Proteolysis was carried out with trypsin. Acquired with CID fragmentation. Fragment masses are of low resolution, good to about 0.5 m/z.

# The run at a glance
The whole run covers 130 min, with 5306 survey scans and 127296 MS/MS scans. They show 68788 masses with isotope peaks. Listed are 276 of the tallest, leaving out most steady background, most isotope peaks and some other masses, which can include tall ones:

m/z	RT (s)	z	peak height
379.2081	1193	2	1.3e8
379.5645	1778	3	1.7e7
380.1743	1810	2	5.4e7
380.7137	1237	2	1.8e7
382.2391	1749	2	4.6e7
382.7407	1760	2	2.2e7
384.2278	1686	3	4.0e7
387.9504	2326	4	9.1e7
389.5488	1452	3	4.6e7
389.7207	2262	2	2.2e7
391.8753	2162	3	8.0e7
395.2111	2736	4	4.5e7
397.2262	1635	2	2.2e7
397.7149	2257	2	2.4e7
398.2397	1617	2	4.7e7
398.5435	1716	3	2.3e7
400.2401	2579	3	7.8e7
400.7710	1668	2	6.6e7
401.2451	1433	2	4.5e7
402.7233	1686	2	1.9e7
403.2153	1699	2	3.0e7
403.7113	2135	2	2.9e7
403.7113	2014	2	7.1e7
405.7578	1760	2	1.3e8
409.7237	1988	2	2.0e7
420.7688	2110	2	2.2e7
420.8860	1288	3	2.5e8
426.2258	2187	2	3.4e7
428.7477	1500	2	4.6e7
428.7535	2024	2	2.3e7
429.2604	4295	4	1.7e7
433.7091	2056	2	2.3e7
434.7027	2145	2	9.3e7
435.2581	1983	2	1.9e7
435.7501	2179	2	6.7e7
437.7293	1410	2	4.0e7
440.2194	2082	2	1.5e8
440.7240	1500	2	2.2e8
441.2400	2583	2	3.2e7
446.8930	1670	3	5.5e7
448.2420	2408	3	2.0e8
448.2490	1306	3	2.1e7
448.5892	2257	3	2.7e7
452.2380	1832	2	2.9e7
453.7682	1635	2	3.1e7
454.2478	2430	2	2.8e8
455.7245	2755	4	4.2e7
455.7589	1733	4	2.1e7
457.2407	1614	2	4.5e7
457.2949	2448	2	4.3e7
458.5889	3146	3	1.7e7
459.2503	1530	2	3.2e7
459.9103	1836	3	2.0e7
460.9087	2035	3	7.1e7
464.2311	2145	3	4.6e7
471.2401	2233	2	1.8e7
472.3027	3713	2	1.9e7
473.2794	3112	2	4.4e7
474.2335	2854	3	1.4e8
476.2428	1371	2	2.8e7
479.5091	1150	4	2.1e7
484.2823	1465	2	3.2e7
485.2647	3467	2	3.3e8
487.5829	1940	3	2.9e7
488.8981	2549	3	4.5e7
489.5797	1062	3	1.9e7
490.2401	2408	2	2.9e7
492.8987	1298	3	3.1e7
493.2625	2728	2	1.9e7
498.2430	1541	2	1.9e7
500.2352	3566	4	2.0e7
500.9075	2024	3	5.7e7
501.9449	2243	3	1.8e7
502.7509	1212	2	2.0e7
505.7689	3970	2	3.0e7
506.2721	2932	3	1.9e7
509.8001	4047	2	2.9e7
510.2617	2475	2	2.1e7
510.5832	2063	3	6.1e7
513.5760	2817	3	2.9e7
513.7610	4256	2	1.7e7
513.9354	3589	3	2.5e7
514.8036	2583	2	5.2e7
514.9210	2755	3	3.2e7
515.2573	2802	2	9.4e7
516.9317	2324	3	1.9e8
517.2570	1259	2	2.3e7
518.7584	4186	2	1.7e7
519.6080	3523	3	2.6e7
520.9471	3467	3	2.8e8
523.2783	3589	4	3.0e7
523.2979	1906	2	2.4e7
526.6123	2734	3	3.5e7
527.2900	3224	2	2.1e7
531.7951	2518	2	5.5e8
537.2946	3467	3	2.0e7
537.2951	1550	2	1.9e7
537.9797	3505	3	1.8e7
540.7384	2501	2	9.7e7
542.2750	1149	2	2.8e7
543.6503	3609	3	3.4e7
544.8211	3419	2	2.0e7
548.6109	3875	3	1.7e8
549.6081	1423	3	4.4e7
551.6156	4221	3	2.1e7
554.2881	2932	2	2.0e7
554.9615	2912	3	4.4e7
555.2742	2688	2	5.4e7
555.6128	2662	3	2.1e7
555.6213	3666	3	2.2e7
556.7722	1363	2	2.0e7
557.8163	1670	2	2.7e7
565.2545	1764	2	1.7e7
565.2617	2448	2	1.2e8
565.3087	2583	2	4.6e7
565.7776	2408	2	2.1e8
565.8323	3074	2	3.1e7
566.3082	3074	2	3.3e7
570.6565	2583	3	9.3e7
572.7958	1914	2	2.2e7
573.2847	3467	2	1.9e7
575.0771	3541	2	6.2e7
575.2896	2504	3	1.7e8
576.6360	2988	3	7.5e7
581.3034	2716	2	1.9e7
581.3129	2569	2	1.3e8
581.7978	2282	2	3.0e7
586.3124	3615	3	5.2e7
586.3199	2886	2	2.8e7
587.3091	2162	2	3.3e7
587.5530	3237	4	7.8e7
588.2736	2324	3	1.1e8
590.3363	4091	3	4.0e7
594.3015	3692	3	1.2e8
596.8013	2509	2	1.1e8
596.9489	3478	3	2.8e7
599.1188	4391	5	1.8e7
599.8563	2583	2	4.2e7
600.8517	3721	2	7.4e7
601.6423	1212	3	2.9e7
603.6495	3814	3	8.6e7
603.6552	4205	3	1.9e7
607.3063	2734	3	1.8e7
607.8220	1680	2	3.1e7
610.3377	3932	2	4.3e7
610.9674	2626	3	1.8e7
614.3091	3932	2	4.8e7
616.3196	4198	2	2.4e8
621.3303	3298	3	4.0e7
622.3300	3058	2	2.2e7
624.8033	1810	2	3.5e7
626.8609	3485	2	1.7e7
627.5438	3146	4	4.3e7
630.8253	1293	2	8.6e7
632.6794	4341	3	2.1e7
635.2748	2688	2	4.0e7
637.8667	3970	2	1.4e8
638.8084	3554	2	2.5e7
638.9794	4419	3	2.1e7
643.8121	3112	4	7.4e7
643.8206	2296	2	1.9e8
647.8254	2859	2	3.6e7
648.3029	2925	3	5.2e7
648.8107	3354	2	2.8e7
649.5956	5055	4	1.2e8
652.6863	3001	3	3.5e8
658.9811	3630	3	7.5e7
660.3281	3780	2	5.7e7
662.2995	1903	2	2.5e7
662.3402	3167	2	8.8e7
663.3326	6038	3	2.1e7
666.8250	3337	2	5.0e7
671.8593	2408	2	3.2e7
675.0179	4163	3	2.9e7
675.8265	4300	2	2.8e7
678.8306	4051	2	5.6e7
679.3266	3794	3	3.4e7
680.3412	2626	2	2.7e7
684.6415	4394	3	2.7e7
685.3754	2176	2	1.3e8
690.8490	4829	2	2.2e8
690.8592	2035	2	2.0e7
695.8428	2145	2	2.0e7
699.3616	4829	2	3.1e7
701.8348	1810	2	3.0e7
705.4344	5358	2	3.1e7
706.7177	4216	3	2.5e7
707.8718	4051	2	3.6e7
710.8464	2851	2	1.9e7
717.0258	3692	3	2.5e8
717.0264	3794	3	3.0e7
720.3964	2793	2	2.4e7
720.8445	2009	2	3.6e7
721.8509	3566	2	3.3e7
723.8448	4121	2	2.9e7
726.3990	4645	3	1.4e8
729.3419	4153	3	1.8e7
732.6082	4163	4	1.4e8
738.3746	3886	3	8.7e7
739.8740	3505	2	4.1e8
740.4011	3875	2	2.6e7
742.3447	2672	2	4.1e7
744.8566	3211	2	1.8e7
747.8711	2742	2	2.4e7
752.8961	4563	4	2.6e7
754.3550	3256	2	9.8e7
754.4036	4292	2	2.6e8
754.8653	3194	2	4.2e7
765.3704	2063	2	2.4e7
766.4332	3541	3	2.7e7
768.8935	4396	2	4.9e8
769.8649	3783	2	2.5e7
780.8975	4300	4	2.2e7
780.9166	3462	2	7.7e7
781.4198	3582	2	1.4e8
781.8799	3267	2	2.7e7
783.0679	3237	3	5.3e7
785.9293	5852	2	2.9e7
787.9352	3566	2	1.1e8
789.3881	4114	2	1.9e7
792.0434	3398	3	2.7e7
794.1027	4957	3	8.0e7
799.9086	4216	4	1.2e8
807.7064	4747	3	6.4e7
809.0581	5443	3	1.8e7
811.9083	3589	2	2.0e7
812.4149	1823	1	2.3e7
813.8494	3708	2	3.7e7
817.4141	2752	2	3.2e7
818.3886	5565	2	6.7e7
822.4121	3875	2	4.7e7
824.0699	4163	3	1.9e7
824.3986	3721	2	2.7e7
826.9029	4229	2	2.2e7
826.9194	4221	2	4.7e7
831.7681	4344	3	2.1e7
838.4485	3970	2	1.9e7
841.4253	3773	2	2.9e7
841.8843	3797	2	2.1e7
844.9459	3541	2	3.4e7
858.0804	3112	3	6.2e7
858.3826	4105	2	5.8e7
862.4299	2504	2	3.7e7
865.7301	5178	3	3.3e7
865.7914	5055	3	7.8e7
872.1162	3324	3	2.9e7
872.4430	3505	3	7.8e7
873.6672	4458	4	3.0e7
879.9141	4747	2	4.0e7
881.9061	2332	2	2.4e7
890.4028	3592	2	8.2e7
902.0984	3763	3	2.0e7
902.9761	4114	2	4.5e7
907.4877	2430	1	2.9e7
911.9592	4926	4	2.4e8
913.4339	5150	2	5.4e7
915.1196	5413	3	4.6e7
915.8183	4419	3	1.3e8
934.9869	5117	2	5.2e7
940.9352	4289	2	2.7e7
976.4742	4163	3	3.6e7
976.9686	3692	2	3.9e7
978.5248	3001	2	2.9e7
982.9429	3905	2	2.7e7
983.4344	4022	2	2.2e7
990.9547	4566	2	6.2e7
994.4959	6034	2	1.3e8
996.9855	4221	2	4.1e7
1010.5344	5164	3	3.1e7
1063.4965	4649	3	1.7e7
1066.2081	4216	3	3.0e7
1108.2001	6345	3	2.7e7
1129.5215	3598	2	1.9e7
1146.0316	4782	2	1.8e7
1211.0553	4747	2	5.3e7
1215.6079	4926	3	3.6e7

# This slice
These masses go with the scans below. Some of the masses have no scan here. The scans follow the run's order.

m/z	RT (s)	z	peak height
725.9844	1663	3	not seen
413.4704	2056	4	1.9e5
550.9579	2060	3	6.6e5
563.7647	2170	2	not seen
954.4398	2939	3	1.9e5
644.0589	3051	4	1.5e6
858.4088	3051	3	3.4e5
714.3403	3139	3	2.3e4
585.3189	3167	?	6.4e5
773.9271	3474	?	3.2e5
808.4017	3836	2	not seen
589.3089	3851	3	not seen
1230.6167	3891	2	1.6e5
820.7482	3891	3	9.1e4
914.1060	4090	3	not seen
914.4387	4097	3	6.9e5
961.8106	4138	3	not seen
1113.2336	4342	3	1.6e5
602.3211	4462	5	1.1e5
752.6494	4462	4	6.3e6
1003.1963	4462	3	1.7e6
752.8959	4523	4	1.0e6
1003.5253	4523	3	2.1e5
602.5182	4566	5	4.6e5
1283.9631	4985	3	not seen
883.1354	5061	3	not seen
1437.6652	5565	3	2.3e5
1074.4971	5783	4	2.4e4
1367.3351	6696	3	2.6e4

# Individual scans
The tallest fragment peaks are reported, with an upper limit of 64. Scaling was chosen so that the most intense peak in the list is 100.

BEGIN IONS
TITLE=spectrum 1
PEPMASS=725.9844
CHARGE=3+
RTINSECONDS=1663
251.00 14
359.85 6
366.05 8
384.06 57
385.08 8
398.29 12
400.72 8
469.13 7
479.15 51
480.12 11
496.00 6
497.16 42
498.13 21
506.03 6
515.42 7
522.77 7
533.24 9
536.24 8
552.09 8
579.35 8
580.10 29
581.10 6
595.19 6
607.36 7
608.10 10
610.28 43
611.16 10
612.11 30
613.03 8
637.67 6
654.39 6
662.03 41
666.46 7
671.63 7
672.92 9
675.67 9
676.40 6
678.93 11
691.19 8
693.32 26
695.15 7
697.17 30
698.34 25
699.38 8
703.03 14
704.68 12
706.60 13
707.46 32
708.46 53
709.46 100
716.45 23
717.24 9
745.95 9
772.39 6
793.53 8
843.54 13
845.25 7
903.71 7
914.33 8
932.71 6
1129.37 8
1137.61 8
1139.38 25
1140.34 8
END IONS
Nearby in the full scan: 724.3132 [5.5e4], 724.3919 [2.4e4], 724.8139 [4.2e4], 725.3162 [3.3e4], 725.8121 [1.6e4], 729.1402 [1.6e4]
Fragment ions:
b5 533.24
b15^2 662.03
Possible sequences:
1. M(ox)KIGSGFLSGGGGTGSSGGSGSGGGGS - 0.20
2. C(cam)MYPGGQGDYAGFPGC(cam)GLLR - 0.10
3. something else - 0.70

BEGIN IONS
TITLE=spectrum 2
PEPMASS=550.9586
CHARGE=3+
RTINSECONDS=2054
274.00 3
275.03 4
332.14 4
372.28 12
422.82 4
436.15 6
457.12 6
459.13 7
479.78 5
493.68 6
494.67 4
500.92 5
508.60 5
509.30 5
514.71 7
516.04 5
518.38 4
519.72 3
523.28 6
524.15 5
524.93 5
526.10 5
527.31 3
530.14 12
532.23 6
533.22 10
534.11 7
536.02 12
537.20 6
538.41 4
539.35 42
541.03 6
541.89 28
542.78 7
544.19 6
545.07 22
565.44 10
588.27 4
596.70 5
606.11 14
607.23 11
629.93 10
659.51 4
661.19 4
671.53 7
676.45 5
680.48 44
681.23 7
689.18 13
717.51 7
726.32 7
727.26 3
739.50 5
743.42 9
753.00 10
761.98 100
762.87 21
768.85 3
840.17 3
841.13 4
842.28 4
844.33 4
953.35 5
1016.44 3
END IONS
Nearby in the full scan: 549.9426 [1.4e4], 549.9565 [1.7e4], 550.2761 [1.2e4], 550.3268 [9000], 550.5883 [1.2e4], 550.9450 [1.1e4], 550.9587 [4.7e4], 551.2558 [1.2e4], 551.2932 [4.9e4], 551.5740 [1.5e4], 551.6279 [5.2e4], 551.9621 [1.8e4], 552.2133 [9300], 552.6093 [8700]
Fragment ions:
y4 459.13
y5 606.11
y6 743.42
y6^2 372.28
y7 844.33
y7^2 422.82
y9 1016.44
y10^2 565.44
y11^2 629.93
y12^2 680.48
y13^2 761.98
b9^2 523.28
b12^2 689.18
y13-H2O^2 753.00
precursor-H2O^3 545.07
Possible sequences:
1. KYTEITATHFQGVR - 0.99

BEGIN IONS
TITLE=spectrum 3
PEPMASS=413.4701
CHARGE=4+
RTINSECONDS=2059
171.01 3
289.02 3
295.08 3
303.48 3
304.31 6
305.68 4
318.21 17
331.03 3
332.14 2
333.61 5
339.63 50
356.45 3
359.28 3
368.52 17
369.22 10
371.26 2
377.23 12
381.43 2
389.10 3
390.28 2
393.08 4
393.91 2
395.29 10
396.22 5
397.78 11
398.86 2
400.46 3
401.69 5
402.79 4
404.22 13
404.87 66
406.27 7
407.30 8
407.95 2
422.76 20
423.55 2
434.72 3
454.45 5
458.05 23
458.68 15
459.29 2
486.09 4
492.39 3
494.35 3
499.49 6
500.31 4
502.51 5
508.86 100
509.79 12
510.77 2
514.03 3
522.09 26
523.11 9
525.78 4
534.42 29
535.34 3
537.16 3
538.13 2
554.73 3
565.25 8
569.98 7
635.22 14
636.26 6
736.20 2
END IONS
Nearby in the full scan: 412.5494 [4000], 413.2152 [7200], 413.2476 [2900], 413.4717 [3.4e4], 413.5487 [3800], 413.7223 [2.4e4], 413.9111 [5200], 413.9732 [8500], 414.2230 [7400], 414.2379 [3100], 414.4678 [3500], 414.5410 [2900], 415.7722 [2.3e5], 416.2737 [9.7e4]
Fragment ions:
y7^2 422.76
y8^2 458.05
y9^2 508.86
y9^3 339.63
y10^2 565.25
y10^3 377.23
b4 522.09
b5 635.22
b5^2 318.21
b7^2 404.22
b7-H2O^2 395.29
b4 M+1 523.11
b5 M+1 636.26
Possible sequences:
1. KYTEITATHFQGVR - 0.99

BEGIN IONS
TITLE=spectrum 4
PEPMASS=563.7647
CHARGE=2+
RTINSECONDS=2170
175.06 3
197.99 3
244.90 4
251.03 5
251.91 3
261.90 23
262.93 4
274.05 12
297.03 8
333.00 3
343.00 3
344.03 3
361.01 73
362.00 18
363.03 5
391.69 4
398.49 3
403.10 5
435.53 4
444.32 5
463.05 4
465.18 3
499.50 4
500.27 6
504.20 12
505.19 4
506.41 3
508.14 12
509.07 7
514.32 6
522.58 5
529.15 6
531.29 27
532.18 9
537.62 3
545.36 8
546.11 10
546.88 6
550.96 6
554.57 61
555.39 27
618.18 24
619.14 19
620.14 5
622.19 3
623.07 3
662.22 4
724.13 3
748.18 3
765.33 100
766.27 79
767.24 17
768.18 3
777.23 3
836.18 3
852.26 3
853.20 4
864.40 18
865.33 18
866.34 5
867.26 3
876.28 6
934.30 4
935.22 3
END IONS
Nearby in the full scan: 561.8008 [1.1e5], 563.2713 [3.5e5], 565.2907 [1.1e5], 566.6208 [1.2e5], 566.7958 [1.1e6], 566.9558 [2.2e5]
Fragment ions:
y1 175.06
y2 274.05
y3 403.10
y4 504.20
y6 766.27
y7 865.33
b2 261.90
b3 361.01
b4 508.14
b6 724.13
b7 853.20
y6-H2O 748.18
b2-NH3 244.90
b3-H2O 343.00
b7-NH3 836.18
b8-H2O 934.30
a3 333.00
precursor-H2O^2 554.57
b3 M+1 362.00
y4 M+1 505.19
y6 M+1 767.24
y7 M+1 866.34
Possible sequences:
1. M(ox)NVFN(deam)TEVR - 0.80
2. M(ox)N(deam)VFNTEVR - 0.15

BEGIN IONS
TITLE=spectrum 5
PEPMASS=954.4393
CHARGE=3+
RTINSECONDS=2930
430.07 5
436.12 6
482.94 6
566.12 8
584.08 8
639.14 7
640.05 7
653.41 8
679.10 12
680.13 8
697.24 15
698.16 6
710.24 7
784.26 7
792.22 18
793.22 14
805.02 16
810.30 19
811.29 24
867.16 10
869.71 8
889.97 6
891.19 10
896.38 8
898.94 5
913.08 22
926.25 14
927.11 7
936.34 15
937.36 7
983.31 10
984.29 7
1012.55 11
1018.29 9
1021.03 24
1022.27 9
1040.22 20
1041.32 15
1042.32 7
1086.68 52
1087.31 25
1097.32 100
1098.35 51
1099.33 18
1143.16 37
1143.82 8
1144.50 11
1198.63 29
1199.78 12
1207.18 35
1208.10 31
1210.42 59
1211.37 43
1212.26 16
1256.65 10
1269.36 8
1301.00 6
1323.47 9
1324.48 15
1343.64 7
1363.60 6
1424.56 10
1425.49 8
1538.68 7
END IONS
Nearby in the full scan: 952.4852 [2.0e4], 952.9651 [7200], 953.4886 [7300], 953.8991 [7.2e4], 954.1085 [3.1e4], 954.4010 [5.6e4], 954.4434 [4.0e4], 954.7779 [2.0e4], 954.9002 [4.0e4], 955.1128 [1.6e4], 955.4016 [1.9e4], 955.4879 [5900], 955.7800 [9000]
Fragment ions:
y14^2 805.02
y16^2 913.08
y18^2 1021.03
y19^2 1086.68
y20^2 1143.16
y21^2 1207.18
y22^2 1256.65
y23^3 867.16
y24^3 896.38
b5-H2O 430.07
Possible sequences:
1. SSSSVQLMESSESTNTTIEDEDTKVR isolated at M+1 - 0.80
2. something else - 0.20

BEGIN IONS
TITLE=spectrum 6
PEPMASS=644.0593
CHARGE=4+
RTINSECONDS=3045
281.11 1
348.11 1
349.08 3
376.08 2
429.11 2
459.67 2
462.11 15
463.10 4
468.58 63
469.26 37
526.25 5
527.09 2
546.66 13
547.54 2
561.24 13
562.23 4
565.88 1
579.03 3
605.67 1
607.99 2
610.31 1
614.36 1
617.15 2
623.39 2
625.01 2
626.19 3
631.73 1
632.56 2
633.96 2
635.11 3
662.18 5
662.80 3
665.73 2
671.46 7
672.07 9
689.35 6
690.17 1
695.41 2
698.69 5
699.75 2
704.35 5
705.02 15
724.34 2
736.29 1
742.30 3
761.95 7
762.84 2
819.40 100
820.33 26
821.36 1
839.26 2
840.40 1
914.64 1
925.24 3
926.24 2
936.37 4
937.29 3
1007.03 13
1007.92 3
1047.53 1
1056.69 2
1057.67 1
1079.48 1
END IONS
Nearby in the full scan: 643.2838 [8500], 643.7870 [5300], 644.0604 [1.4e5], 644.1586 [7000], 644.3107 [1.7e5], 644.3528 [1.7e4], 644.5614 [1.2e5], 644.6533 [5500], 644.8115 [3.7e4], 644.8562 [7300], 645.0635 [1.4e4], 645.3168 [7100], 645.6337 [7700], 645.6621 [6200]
Fragment ions:
y3 349.08
y4 462.11
y5 561.24
y8 936.37
y8^2 468.58
y9^2 526.25
b8^2 469.26
b14^2 761.95
b17^2 925.24
b18^2 1007.03
b18^3 672.07
b15^3 or y15^3 546.66
y4 M+1 463.10
y5 M+1 562.23
Possible sequences:
1. TDLNHENLKGGDDLDPN(deam)YVLSSR - 0.90

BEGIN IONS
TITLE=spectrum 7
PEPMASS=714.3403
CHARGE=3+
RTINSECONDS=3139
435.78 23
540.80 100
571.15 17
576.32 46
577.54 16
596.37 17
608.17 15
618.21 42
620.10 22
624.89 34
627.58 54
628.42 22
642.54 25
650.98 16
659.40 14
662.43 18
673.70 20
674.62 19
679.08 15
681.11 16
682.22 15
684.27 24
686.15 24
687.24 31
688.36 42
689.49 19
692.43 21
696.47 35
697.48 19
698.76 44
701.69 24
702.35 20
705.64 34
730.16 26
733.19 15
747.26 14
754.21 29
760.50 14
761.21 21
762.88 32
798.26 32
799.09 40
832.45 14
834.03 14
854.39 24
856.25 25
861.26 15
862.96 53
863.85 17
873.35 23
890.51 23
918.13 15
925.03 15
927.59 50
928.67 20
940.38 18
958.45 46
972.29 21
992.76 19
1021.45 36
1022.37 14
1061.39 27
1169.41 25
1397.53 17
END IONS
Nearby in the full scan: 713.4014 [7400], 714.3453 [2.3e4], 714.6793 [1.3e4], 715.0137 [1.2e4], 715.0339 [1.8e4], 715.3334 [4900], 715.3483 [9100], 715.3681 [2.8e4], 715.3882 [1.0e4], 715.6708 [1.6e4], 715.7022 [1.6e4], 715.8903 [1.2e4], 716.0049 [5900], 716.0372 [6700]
Fragment ions:
y5 620.10
y6 733.19
y7^2 435.78
y9^2 540.80
y10^2 576.32
y12^2 698.76
y13^2 762.88
y14^2 798.26
y15^2 862.96
y16^2 927.59
y17^3 662.43
y18^2 1021.45
b10 1061.39
b14^2 761.21
b12-H2O^2 627.58
Possible sequences:
1. VGMEEAQNMAPLHITESQR - 0.99

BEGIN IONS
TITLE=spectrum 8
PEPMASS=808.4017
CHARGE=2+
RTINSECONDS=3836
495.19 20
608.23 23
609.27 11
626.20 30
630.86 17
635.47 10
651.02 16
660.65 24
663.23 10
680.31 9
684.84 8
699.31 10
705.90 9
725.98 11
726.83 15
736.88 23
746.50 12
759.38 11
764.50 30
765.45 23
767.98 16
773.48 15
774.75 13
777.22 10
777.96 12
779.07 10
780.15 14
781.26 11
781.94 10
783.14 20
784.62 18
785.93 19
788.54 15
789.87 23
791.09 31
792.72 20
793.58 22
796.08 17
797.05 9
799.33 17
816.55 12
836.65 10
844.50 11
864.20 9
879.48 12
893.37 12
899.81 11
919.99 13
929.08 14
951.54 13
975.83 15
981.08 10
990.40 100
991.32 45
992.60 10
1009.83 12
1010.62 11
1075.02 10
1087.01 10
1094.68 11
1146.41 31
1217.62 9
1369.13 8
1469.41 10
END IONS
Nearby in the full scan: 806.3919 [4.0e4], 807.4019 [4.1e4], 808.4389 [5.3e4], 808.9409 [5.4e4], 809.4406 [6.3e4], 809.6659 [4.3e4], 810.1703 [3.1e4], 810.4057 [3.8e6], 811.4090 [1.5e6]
Fragment ions:
y4 495.19
y9 1094.68
b6 635.47
b7 764.50
b8 879.48
b9 992.60
b11-H2O 1217.62
precursor-H2O^2 799.33
Possible sequences:
1. VTSAYLQ(deam)DIENAYK - 0.40
2. something else - 0.60

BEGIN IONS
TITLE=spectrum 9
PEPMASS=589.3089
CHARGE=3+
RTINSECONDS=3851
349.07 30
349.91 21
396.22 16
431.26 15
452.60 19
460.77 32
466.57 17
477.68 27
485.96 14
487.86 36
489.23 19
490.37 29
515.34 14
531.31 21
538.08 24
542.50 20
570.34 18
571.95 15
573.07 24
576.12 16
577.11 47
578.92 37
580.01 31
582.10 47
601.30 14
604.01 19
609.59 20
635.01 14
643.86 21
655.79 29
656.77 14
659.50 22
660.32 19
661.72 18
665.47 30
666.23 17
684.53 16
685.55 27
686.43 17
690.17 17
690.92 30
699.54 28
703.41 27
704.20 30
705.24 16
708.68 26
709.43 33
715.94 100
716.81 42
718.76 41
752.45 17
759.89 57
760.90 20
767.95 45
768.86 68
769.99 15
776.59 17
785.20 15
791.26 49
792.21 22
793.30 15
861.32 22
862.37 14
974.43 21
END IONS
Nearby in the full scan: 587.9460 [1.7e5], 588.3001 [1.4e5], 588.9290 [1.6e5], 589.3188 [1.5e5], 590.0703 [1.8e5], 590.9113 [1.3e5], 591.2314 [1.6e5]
Fragment ions:
y3 349.07
y5 576.12
y6 704.20
y7 791.26
y8^2 452.60
y13^2 703.41
y14^2 759.89
b8 861.32
b9 974.43
b9^2 487.86
b10^2 531.31
b12^2 659.50
b14^2 752.45
y6 M+1 705.24
y7 M+1 792.21
b8 M+1 862.37
Possible sequences:
1. VFLTTAEVISQQVSDK isolated at M+1 - 0.35
2. something else - 0.65

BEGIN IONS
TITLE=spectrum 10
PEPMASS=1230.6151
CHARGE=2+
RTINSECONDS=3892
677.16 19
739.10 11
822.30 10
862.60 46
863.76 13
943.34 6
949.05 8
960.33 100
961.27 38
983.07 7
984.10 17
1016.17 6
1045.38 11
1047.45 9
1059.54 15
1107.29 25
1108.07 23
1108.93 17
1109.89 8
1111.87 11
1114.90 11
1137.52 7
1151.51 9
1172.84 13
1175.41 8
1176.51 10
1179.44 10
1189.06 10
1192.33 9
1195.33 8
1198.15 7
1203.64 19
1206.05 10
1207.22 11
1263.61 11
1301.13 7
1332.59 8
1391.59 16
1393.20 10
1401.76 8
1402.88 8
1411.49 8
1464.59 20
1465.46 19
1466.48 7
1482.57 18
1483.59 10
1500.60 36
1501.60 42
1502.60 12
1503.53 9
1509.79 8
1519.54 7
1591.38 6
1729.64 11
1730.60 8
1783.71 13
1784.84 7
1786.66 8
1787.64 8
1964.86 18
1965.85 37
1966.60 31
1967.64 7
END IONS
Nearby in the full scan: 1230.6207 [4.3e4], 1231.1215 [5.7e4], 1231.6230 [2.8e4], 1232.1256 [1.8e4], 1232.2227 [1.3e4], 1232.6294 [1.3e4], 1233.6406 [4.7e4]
Fragment ions:
y6 677.16
y9 960.33
y10 1059.54
y12 1263.61
y14 1391.59
y15 1519.54
y17 1729.64
y18 1786.66
b15 1401.76
b16 1500.60
b19 1783.71
y9-NH3 943.34
b13-H2O 1179.44
b16-H2O 1482.57
y9 M+1 961.27
b15 M+1 1402.88
y17 M+1 1730.60
b19 M+1 1784.84
y18 M+1 1787.64
Possible sequences:
1. VADLSSTGPIQGAGFVPSVGTEENK - 0.90

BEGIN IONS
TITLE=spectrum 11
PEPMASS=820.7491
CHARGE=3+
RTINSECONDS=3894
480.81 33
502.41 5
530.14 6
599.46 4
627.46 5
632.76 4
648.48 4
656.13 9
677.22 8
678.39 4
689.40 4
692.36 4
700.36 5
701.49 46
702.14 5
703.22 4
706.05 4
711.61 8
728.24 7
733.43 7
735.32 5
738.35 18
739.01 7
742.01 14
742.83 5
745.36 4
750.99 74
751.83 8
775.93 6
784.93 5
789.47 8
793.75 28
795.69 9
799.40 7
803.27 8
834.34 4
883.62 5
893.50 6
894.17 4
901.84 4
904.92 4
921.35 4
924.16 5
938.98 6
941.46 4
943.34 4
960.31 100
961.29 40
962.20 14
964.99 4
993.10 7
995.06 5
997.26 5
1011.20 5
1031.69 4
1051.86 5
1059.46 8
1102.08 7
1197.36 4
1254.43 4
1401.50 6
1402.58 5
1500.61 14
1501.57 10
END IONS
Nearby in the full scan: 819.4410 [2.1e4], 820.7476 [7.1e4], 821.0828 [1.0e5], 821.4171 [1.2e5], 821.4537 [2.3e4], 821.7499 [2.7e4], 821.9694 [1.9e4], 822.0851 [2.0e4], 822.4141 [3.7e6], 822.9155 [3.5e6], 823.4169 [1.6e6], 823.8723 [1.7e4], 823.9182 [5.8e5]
The same neutral mass as scan 10, in a different charge state and at about the same time. Recurring here: scan 10's b15, b16, y6, y9 and y10.
Fragment ions:
y6 677.22
y9 960.31
y9^2 480.81
y10 1059.46
y21^2 1031.69
b10 941.46
b13^2 599.46
b14 1254.43
b15 1401.50
b15^2 701.49
b16 1500.61
b16^2 750.99
b17^2 799.40
y9-NH3 943.34
b7-H2O 656.13
b16-H2O^2 742.01
y6 M+1 678.39
y9 M+1 961.29
b15 M+1 1402.58
b16 M+1 1501.57
Possible sequences:
1. VADLSSTGPIQGAGFVPSVGTEENK - 0.90

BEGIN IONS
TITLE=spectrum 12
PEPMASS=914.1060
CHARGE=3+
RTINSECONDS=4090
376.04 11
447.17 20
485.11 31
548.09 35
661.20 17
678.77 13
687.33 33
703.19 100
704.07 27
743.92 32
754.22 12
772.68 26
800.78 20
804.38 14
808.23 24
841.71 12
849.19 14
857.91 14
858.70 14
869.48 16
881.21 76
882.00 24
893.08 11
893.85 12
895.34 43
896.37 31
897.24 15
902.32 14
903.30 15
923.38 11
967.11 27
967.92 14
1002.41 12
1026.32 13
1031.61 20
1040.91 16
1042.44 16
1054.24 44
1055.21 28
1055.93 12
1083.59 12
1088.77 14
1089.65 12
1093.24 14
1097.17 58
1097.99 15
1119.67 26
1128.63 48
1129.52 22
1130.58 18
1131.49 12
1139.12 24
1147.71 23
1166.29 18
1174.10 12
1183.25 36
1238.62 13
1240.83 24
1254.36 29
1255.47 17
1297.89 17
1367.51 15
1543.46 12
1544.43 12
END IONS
Fragment ions:
y3 376.04
y4 447.17
y5 548.09
y6 661.20
y7 808.23
y8 895.34
y9 1026.32
y11 1254.36
y12 1367.51
y18^2 1042.44
b7 903.30
b8 1002.41
b11^2 687.33
b12^2 743.92
b13^2 800.78
b14^2 857.91
b15^2 923.38
b16^2 967.11
b17^2 1040.91
b18^2 1097.17
b19^2 1147.71
b20^2 1183.25
b20-H2O^2 1174.10
y8 M+1 896.37
y11 M+1 1255.47
Possible sequences:
1. REEQNFVVQNEINNMSFLTADNK - 0.99

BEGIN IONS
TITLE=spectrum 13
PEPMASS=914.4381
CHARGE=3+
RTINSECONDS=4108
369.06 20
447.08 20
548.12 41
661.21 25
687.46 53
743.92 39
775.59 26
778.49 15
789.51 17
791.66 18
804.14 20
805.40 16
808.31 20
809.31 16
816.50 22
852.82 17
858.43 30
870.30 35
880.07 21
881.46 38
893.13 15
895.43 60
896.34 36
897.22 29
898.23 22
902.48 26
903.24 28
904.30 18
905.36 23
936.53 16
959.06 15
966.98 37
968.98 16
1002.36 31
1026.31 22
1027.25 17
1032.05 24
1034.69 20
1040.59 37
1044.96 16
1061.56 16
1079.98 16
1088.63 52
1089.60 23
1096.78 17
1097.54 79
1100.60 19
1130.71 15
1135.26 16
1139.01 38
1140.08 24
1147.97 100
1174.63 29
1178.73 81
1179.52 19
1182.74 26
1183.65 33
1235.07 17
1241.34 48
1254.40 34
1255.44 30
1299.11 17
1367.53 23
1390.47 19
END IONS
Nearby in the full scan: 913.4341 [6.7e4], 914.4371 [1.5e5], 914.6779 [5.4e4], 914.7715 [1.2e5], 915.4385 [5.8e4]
Fragment ions:
y4 447.08
y5 548.12
y6 661.21
y7 808.31
y8 895.43
y9 1026.31
y11 1254.40
y12 1367.53
y15^2 870.30
y17^2 968.98
b6 804.14
b7 903.24
b8 1002.36
b11^2 687.46
b12^2 743.92
b16^2 966.98
b17^2 1040.59
b18^2 1096.78
b19^2 1147.97
y8 M+1 896.34
b7 M+1 904.30
y9 M+1 1027.25
y11 M+1 1255.44
Possible sequences:
1. REEQNFVVQNEINNMSFLTADNK isolated at M+1 - 0.60
2. REEQNFVVQNEIN(deam)NMSFLTADNK - 0.10
3. REEQNFVVQNEINN(deam)MSFLTADNK - 0.10
4. something else - 0.20

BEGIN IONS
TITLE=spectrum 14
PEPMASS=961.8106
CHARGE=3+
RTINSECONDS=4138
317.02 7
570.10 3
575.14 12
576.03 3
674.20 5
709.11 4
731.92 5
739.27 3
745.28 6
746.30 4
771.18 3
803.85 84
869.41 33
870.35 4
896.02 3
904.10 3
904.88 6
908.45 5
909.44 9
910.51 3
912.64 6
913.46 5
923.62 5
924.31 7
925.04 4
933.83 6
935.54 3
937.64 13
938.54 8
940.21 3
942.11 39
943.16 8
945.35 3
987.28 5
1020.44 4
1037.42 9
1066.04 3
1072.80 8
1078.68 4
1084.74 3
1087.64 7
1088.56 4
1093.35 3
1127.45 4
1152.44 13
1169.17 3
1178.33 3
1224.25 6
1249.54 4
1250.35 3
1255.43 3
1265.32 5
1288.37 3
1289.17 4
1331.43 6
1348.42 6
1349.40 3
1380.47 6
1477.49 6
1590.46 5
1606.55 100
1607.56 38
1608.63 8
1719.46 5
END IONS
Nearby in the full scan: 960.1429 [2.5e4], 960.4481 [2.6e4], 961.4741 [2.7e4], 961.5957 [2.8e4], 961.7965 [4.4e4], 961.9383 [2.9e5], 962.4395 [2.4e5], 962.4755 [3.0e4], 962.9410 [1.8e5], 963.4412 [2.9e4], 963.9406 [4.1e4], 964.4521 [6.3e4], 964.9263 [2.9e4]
Fragment ions:
y7 909.44
y8 1037.42
y15^2 896.02
y16^2 924.31
b3 317.02
b17^2 923.62
b20^2 1087.64
b22^2 1224.25
y8-NH3 1020.44
y7 M+1 910.51
Possible sequences:
1. GMQVHIQQIGPGMVQQIQTVC(cam)IEC(cam)K isolated at M+1 - 0.85
2. something else - 0.15

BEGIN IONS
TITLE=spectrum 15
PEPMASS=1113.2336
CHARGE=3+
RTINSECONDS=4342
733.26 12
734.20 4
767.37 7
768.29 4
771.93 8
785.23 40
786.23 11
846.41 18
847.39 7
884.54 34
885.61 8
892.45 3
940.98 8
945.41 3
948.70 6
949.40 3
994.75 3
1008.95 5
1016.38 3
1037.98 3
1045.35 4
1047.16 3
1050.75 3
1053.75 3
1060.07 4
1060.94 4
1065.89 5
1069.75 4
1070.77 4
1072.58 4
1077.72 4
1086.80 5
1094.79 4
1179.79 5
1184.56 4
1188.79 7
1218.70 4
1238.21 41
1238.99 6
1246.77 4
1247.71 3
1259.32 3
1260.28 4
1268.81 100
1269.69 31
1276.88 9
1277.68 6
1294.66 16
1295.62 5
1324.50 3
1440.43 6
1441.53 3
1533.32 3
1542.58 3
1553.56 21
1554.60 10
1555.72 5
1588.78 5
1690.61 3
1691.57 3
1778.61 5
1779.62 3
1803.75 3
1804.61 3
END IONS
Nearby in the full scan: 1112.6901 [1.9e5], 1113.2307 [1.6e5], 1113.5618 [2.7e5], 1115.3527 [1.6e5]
Fragment ions:
y7 733.26
y8 846.41
y9 945.41
y12 1246.77
y17^2 884.54
y18^2 940.98
y20^2 1069.75
y22^2 1184.56
y24^2 1268.81
b15^2 785.23
y7 M+1 734.20
y8 M+1 847.39
y12 M+1 1247.71
Possible sequences:
1. P(ox)GEATETVPATEQELPQPQAETAVLPMSSALK isolated at M+1 - 0.50
2. PGEATETVP(ox)ATEQELPQPQAETAVLPMSSALK isolated at M+1 - 0.15
3. PGEATETVPATEQELP(ox)QPQAETAVLPMSSALK isolated at M+1 - 0.05
4. something else - 0.30

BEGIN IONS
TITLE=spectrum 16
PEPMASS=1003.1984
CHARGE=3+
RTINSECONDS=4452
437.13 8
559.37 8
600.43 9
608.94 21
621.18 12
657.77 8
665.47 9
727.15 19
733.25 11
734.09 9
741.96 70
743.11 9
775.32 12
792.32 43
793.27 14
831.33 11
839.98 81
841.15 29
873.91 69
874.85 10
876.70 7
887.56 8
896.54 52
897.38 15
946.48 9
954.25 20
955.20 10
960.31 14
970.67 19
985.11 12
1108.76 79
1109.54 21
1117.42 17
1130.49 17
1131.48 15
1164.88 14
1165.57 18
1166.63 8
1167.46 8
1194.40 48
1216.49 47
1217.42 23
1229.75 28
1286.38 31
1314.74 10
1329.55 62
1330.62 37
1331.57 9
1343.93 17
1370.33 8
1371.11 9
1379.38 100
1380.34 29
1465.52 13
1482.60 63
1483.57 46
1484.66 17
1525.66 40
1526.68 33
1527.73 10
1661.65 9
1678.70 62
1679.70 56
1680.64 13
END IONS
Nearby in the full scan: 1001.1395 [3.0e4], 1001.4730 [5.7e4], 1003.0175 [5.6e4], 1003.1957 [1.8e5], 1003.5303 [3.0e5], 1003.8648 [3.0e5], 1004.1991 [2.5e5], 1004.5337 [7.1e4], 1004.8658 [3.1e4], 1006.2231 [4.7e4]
Fragment ions:
y8 727.15
y10 954.25
y12 1167.46
y13^2 657.77
y15 1482.60
y15^2 741.96
y17 1678.70
y17^2 839.98
y18^2 896.54
y19^2 946.48
y22^2 1108.76
y23^2 1165.57
y24^2 1194.40
y25^2 1229.75
y26^2 1286.38
y27^2 1343.93
y28^2 1379.38
b4 437.13
b6 621.18
b8 792.32
b11 1117.42
b11^2 559.37
b12 1216.49
b12^2 608.94
b13 1329.55
b13^2 665.47
b15 1525.66
b26^3 873.91
y17-NH3 1661.65
y18-H2O^2 887.56
y28-H2O^2 1370.33
b8-NH3 775.32
b8 M+1 793.27
y10 M+1 955.20
b12 M+1 1217.42
b13 M+1 1330.62
y15 M+1 1483.57
b15 M+1 1526.68
y17 M+1 1679.70
Possible sequences:
1. HIADLAGNPDLVLPVPAFNVINGGSHAGNK - 0.99

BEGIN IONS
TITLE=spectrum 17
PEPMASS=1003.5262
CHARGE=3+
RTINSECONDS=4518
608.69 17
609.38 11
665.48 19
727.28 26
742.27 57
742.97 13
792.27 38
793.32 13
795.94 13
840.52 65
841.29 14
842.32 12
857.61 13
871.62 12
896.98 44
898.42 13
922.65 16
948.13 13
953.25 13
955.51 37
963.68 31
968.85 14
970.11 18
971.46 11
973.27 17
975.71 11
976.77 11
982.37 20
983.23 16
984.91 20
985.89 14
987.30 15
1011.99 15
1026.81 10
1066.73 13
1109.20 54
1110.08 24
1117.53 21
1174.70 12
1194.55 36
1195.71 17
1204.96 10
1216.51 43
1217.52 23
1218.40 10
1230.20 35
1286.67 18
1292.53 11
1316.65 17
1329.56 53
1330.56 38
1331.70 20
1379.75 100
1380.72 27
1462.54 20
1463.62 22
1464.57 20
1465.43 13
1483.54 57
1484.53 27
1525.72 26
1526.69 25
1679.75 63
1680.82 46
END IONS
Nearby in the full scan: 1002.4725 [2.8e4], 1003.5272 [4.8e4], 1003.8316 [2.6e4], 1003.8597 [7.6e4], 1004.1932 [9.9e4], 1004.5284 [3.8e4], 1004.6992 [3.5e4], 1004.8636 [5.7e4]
Relative to scan 16, this peptide measures about 0.98 Da heavier. Recurring here: scan 16's y8, y15^2, y18^2, y22^2, y24^2, y25^2, y26^2 and y28^2.
Fragment ions:
y8 727.28
y9 842.32
y10 955.51
y15 1483.54
y15^2 742.27
y17 1679.75
y17^2 840.52
y18^2 896.98
y22^2 1109.20
y24^2 1194.55
y25^2 1230.20
y26^2 1286.67
y28^2 1379.75
b8 792.27
b11 1117.53
b12 1216.51
b12^2 608.69
b13 1329.56
b13^2 665.48
b15 1525.72
b10-NH3 987.30
b8 M+1 793.32
b12 M+1 1217.52
b13 M+1 1330.56
y15 M+1 1484.53
b15 M+1 1526.69
y17 M+1 1680.82
Possible sequences:
1. HIADLAGNPDLVLPVPAFNVIN(deam)GGSHAGNK - 0.85
2. something else - 0.15

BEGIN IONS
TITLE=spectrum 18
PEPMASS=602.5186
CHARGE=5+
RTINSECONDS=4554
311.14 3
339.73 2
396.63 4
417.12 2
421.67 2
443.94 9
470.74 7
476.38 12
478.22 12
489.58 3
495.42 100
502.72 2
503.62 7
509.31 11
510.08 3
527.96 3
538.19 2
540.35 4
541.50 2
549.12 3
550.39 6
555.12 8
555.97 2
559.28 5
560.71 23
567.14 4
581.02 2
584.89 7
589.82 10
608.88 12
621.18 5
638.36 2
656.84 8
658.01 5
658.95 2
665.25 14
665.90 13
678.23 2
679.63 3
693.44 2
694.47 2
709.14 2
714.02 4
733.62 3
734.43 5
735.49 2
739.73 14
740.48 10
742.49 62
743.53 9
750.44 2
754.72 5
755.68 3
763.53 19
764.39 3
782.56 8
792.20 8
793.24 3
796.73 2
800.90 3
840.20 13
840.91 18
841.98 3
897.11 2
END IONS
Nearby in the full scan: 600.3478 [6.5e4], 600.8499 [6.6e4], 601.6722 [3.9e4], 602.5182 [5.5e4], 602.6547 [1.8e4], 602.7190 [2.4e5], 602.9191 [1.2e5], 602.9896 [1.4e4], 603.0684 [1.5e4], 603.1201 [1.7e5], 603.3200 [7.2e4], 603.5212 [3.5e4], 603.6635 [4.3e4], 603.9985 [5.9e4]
The same neutral mass as scan 17, at another charge. Shared peaks include that scan's b12^2, b13^2, y15^2 and y17^2.
Fragment ions:
y10^2 478.22
y15^2 742.49
y15^3 495.42
y17^2 840.91
y17^3 560.71
y22^3 739.73
b5 550.39
b7 678.23
b12^2 608.88
b13^2 665.25
b15^2 763.53
y5-NH3 509.31
Possible sequences:
1. HIADLAGNPDLVLPVPAFNVIN(deam)GGSHAGNK - 0.80
2. HIADLAGNPDLVLPVPAFNVINGGSHAGN(deam)K - 0.15

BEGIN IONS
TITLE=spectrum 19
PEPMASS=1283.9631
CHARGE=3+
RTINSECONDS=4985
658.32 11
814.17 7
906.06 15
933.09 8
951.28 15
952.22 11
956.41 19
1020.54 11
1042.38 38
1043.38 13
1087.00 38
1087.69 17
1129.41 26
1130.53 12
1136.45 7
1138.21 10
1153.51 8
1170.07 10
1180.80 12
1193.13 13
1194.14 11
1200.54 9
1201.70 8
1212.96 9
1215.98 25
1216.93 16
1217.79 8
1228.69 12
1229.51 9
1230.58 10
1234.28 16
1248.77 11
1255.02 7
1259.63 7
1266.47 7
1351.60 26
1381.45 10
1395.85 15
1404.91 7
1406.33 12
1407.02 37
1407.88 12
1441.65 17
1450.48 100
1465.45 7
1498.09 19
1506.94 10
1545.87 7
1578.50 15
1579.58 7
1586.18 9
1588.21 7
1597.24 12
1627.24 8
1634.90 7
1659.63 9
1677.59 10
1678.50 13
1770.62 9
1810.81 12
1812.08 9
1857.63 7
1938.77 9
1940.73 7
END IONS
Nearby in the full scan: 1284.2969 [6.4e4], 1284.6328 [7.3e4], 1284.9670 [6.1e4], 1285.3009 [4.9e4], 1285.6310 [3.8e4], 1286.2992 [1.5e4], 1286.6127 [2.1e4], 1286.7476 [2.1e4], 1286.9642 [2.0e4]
Fragment ions:
y6 658.32
y9 1042.38
y10 1129.41
y17 1810.81
y17^2 906.06
y18^2 956.41
y21^2 1087.00
y22^2 1136.45
y23^2 1193.13
y24^2 1228.69
y28^2 1407.02
y29^2 1450.48
y30^2 1506.94
y32^2 1586.18
b10 951.28
b16 1465.45
b17 1578.50
b18 1677.59
b21 1938.77
b22^2 1020.54
b33^2 1597.24
y25-H2O^2 1255.02
b18-H2O 1659.63
b10 M+1 952.22
y9 M+1 1043.38
y10 M+1 1130.53
b17 M+1 1579.58
Possible sequences:
1. FSGETSASALSPTSAAIVGGFTPSPSEAISPWTPSPTEK - 0.90

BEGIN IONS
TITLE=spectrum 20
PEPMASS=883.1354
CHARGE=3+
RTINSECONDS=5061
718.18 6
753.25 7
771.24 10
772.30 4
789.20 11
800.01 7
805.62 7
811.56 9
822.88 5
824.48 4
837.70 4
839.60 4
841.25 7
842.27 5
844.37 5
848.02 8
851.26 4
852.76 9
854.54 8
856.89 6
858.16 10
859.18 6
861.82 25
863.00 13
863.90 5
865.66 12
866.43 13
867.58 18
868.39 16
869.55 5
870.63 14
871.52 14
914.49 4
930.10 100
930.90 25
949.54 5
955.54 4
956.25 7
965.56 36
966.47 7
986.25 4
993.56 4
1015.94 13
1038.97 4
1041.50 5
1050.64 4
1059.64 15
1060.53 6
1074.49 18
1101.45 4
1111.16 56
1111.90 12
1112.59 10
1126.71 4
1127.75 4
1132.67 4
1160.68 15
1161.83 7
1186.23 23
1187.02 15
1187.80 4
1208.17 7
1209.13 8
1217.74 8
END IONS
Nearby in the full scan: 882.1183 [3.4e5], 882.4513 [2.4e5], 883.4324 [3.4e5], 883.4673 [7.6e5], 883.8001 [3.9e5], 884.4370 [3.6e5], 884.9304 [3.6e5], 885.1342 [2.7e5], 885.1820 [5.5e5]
Fragment ions:
y7 866.43
y17^2 930.10
y18^2 965.56
y19^2 1015.94
y20^2 1059.64
y21^2 1111.16
y22^2 1160.68
Possible sequences:
1. LTLVCSTAPGPLELDLTGDLESFKK - 0.90

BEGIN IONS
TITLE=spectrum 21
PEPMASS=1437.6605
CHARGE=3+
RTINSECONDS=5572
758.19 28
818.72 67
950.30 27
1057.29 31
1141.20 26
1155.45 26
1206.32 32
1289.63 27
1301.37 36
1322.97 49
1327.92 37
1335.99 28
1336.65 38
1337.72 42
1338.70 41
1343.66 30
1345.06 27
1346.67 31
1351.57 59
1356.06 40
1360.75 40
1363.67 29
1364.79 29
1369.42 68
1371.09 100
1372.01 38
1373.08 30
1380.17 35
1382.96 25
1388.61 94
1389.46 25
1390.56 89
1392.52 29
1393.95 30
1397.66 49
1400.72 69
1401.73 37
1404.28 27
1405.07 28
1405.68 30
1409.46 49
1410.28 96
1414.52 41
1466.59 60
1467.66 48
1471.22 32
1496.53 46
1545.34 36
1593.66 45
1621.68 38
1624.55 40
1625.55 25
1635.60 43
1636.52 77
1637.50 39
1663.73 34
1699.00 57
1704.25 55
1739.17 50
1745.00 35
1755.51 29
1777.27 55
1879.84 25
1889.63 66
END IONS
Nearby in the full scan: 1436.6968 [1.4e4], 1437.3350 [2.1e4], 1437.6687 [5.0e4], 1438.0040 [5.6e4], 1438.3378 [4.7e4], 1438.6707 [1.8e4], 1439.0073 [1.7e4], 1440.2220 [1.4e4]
Fragment ions:
y7 758.19
y10 1057.29
y22^2 1141.20
y25^2 1336.65
y26^2 1410.28
y32^2 1739.17
y35^2 1889.63
b21^2 1206.32
b23^2 1343.66
b26^2 1471.22
b30^2 1663.73
b32^2 1777.27
Possible sequences:
1. EM(ox)QENDASMQNVVFDYLHATAFQGTPLAQ(deam)AVEGPSENVR - 0.45
2. something else - 0.55

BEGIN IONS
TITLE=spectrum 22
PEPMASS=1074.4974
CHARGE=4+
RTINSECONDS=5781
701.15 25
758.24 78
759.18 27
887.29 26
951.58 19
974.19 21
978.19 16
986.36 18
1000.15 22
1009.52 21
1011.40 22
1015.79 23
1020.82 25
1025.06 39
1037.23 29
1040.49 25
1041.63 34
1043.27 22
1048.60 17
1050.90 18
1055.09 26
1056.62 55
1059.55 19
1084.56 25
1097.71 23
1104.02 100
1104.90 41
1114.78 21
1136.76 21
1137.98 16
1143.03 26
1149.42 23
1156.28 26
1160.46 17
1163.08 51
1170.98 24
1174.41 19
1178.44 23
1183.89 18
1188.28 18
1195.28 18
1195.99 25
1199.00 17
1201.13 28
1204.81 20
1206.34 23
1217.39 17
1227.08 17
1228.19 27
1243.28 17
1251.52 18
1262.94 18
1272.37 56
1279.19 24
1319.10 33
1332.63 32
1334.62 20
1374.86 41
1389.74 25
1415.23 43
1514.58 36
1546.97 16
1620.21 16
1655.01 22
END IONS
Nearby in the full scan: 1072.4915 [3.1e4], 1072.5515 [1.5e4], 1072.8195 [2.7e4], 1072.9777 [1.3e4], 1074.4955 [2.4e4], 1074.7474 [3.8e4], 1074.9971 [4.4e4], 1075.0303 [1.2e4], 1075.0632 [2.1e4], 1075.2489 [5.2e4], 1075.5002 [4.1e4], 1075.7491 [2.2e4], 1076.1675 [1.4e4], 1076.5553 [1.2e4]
Fragment ions:
y6 701.15
y7 758.24
y8 887.29
y9 986.36
b9 1037.23
b20^2 1163.08
b22^2 1272.37
b25^2 1415.23
b30^2 1655.01
y10-NH3 1040.49
b22-H2O^2 1262.94
y7 M+1 759.18
Possible sequences:
1. EMQEN(deam)DASMQNVVFDYLHATAFQGTPLAQAVEGPSENVR - 0.25
2. EMQ(deam)ENDASMQNVVFDYLHATAFQGTPLAQAVEGPSENVR - 0.20
3. EMQENDASMQN(deam)VVFDYLHATAFQGTPLAQAVEGPSENVR - 0.15
4. EMQENDASMQ(deam)NVVFDYLHATAFQGTPLAQAVEGPSENVR - 0.10
5. something else - 0.30

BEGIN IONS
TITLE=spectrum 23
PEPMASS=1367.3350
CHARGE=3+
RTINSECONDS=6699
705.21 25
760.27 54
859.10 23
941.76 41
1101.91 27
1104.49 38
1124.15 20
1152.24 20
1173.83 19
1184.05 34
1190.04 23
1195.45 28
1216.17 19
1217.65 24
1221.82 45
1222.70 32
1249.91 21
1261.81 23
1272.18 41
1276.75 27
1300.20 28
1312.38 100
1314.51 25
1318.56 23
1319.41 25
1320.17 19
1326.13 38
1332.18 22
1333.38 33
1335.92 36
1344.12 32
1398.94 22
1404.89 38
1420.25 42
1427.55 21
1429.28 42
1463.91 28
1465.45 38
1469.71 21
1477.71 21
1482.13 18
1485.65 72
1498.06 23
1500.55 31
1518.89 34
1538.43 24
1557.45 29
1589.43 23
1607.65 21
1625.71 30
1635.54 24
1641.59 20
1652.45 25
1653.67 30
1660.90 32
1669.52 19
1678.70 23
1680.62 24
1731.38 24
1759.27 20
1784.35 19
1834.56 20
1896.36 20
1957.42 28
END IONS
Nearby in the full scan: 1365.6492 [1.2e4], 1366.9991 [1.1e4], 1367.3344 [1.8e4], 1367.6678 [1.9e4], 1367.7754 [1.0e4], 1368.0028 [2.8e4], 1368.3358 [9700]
Fragment ions:
y6 760.27
y10 1104.49
y11 1217.65
y12 1318.56
y19^2 1101.91
y22^2 1272.18
y23^2 1335.92
y26^2 1485.65
y30^2 1680.62
b15 1669.52
b21^2 1184.05
b23^2 1333.38
b26^2 1498.06
b33^2 1834.56
b14-H2O 1538.43
a15 1641.59
Possible sequences:
1. DYVSQFESSSLGQQLNLNLLENWDTLGSTVSQLQER isolated at M+1 - 0.80
2. something else - 0.20

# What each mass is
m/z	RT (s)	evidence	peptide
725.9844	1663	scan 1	M(ox)KIGSGFLSGGGGTGSSGGSGSGGGGS (only a guess)
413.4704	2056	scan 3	KYTEITATHFQGVR
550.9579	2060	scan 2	KYTEITATHFQGVR
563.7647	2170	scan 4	M(ox)NVFN(deam)TEVR (site uncertain)
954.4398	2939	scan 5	SSSSVQLMESSESTNTTIEDEDTKVR isolated at M+1 (uncertain)
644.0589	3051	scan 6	TDLNHENLKGGDDLDPN(deam)YVLSSR
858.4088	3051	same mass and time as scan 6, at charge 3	TDLNHENLKGGDDLDPN(deam)YVLSSR
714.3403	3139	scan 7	VGMEEAQNMAPLHITESQR
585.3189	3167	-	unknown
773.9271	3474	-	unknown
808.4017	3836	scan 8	VTSAYLQ(deam)DIENAYK (only a guess)
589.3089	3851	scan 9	VFLTTAEVISQQVSDK isolated at M+1 (only a guess)
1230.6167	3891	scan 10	VADLSSTGPIQGAGFVPSVGTEENK
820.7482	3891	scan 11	VADLSSTGPIQGAGFVPSVGTEENK
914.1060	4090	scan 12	REEQNFVVQNEINNMSFLTADNK
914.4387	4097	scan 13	REEQNFVVQNEINNMSFLTADNK isolated at M+1 (uncertain)
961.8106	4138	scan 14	GMQVHIQQIGPGMVQQIQTVC(cam)IEC(cam)K isolated at M+1
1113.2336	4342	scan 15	P(ox)GEATETVPATEQELPQPQAETAVLPMSSALK isolated at M+1 (only a guess)
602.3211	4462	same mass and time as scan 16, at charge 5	HIADLAGNPDLVLPVPAFNVINGGSHAGNK
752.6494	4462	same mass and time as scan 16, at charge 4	HIADLAGNPDLVLPVPAFNVINGGSHAGNK
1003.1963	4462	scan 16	HIADLAGNPDLVLPVPAFNVINGGSHAGNK
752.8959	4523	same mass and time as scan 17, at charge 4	HIADLAGNPDLVLPVPAFNVIN(deam)GGSHAGNK
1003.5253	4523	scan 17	HIADLAGNPDLVLPVPAFNVIN(deam)GGSHAGNK
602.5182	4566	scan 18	HIADLAGNPDLVLPVPAFNVIN(deam)GGSHAGNK (site uncertain)
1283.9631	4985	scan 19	FSGETSASALSPTSAAIVGGFTPSPSEAISPWTPSPTEK
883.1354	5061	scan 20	LTLVCSTAPGPLELDLTGDLESFKK
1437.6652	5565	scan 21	EM(ox)QENDASMQNVVFDYLHATAFQGTPLAQ(deam)AVEGPSENVR (only a guess)
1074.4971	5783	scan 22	EMQEN(deam)DASMQNVVFDYLHATAFQGTPLAQAVEGPSENVR (only a guess)
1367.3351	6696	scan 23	DYVSQFESSSLGQQLNLNLLENWDTLGSTVSQLQER isolated at M+1 (uncertain)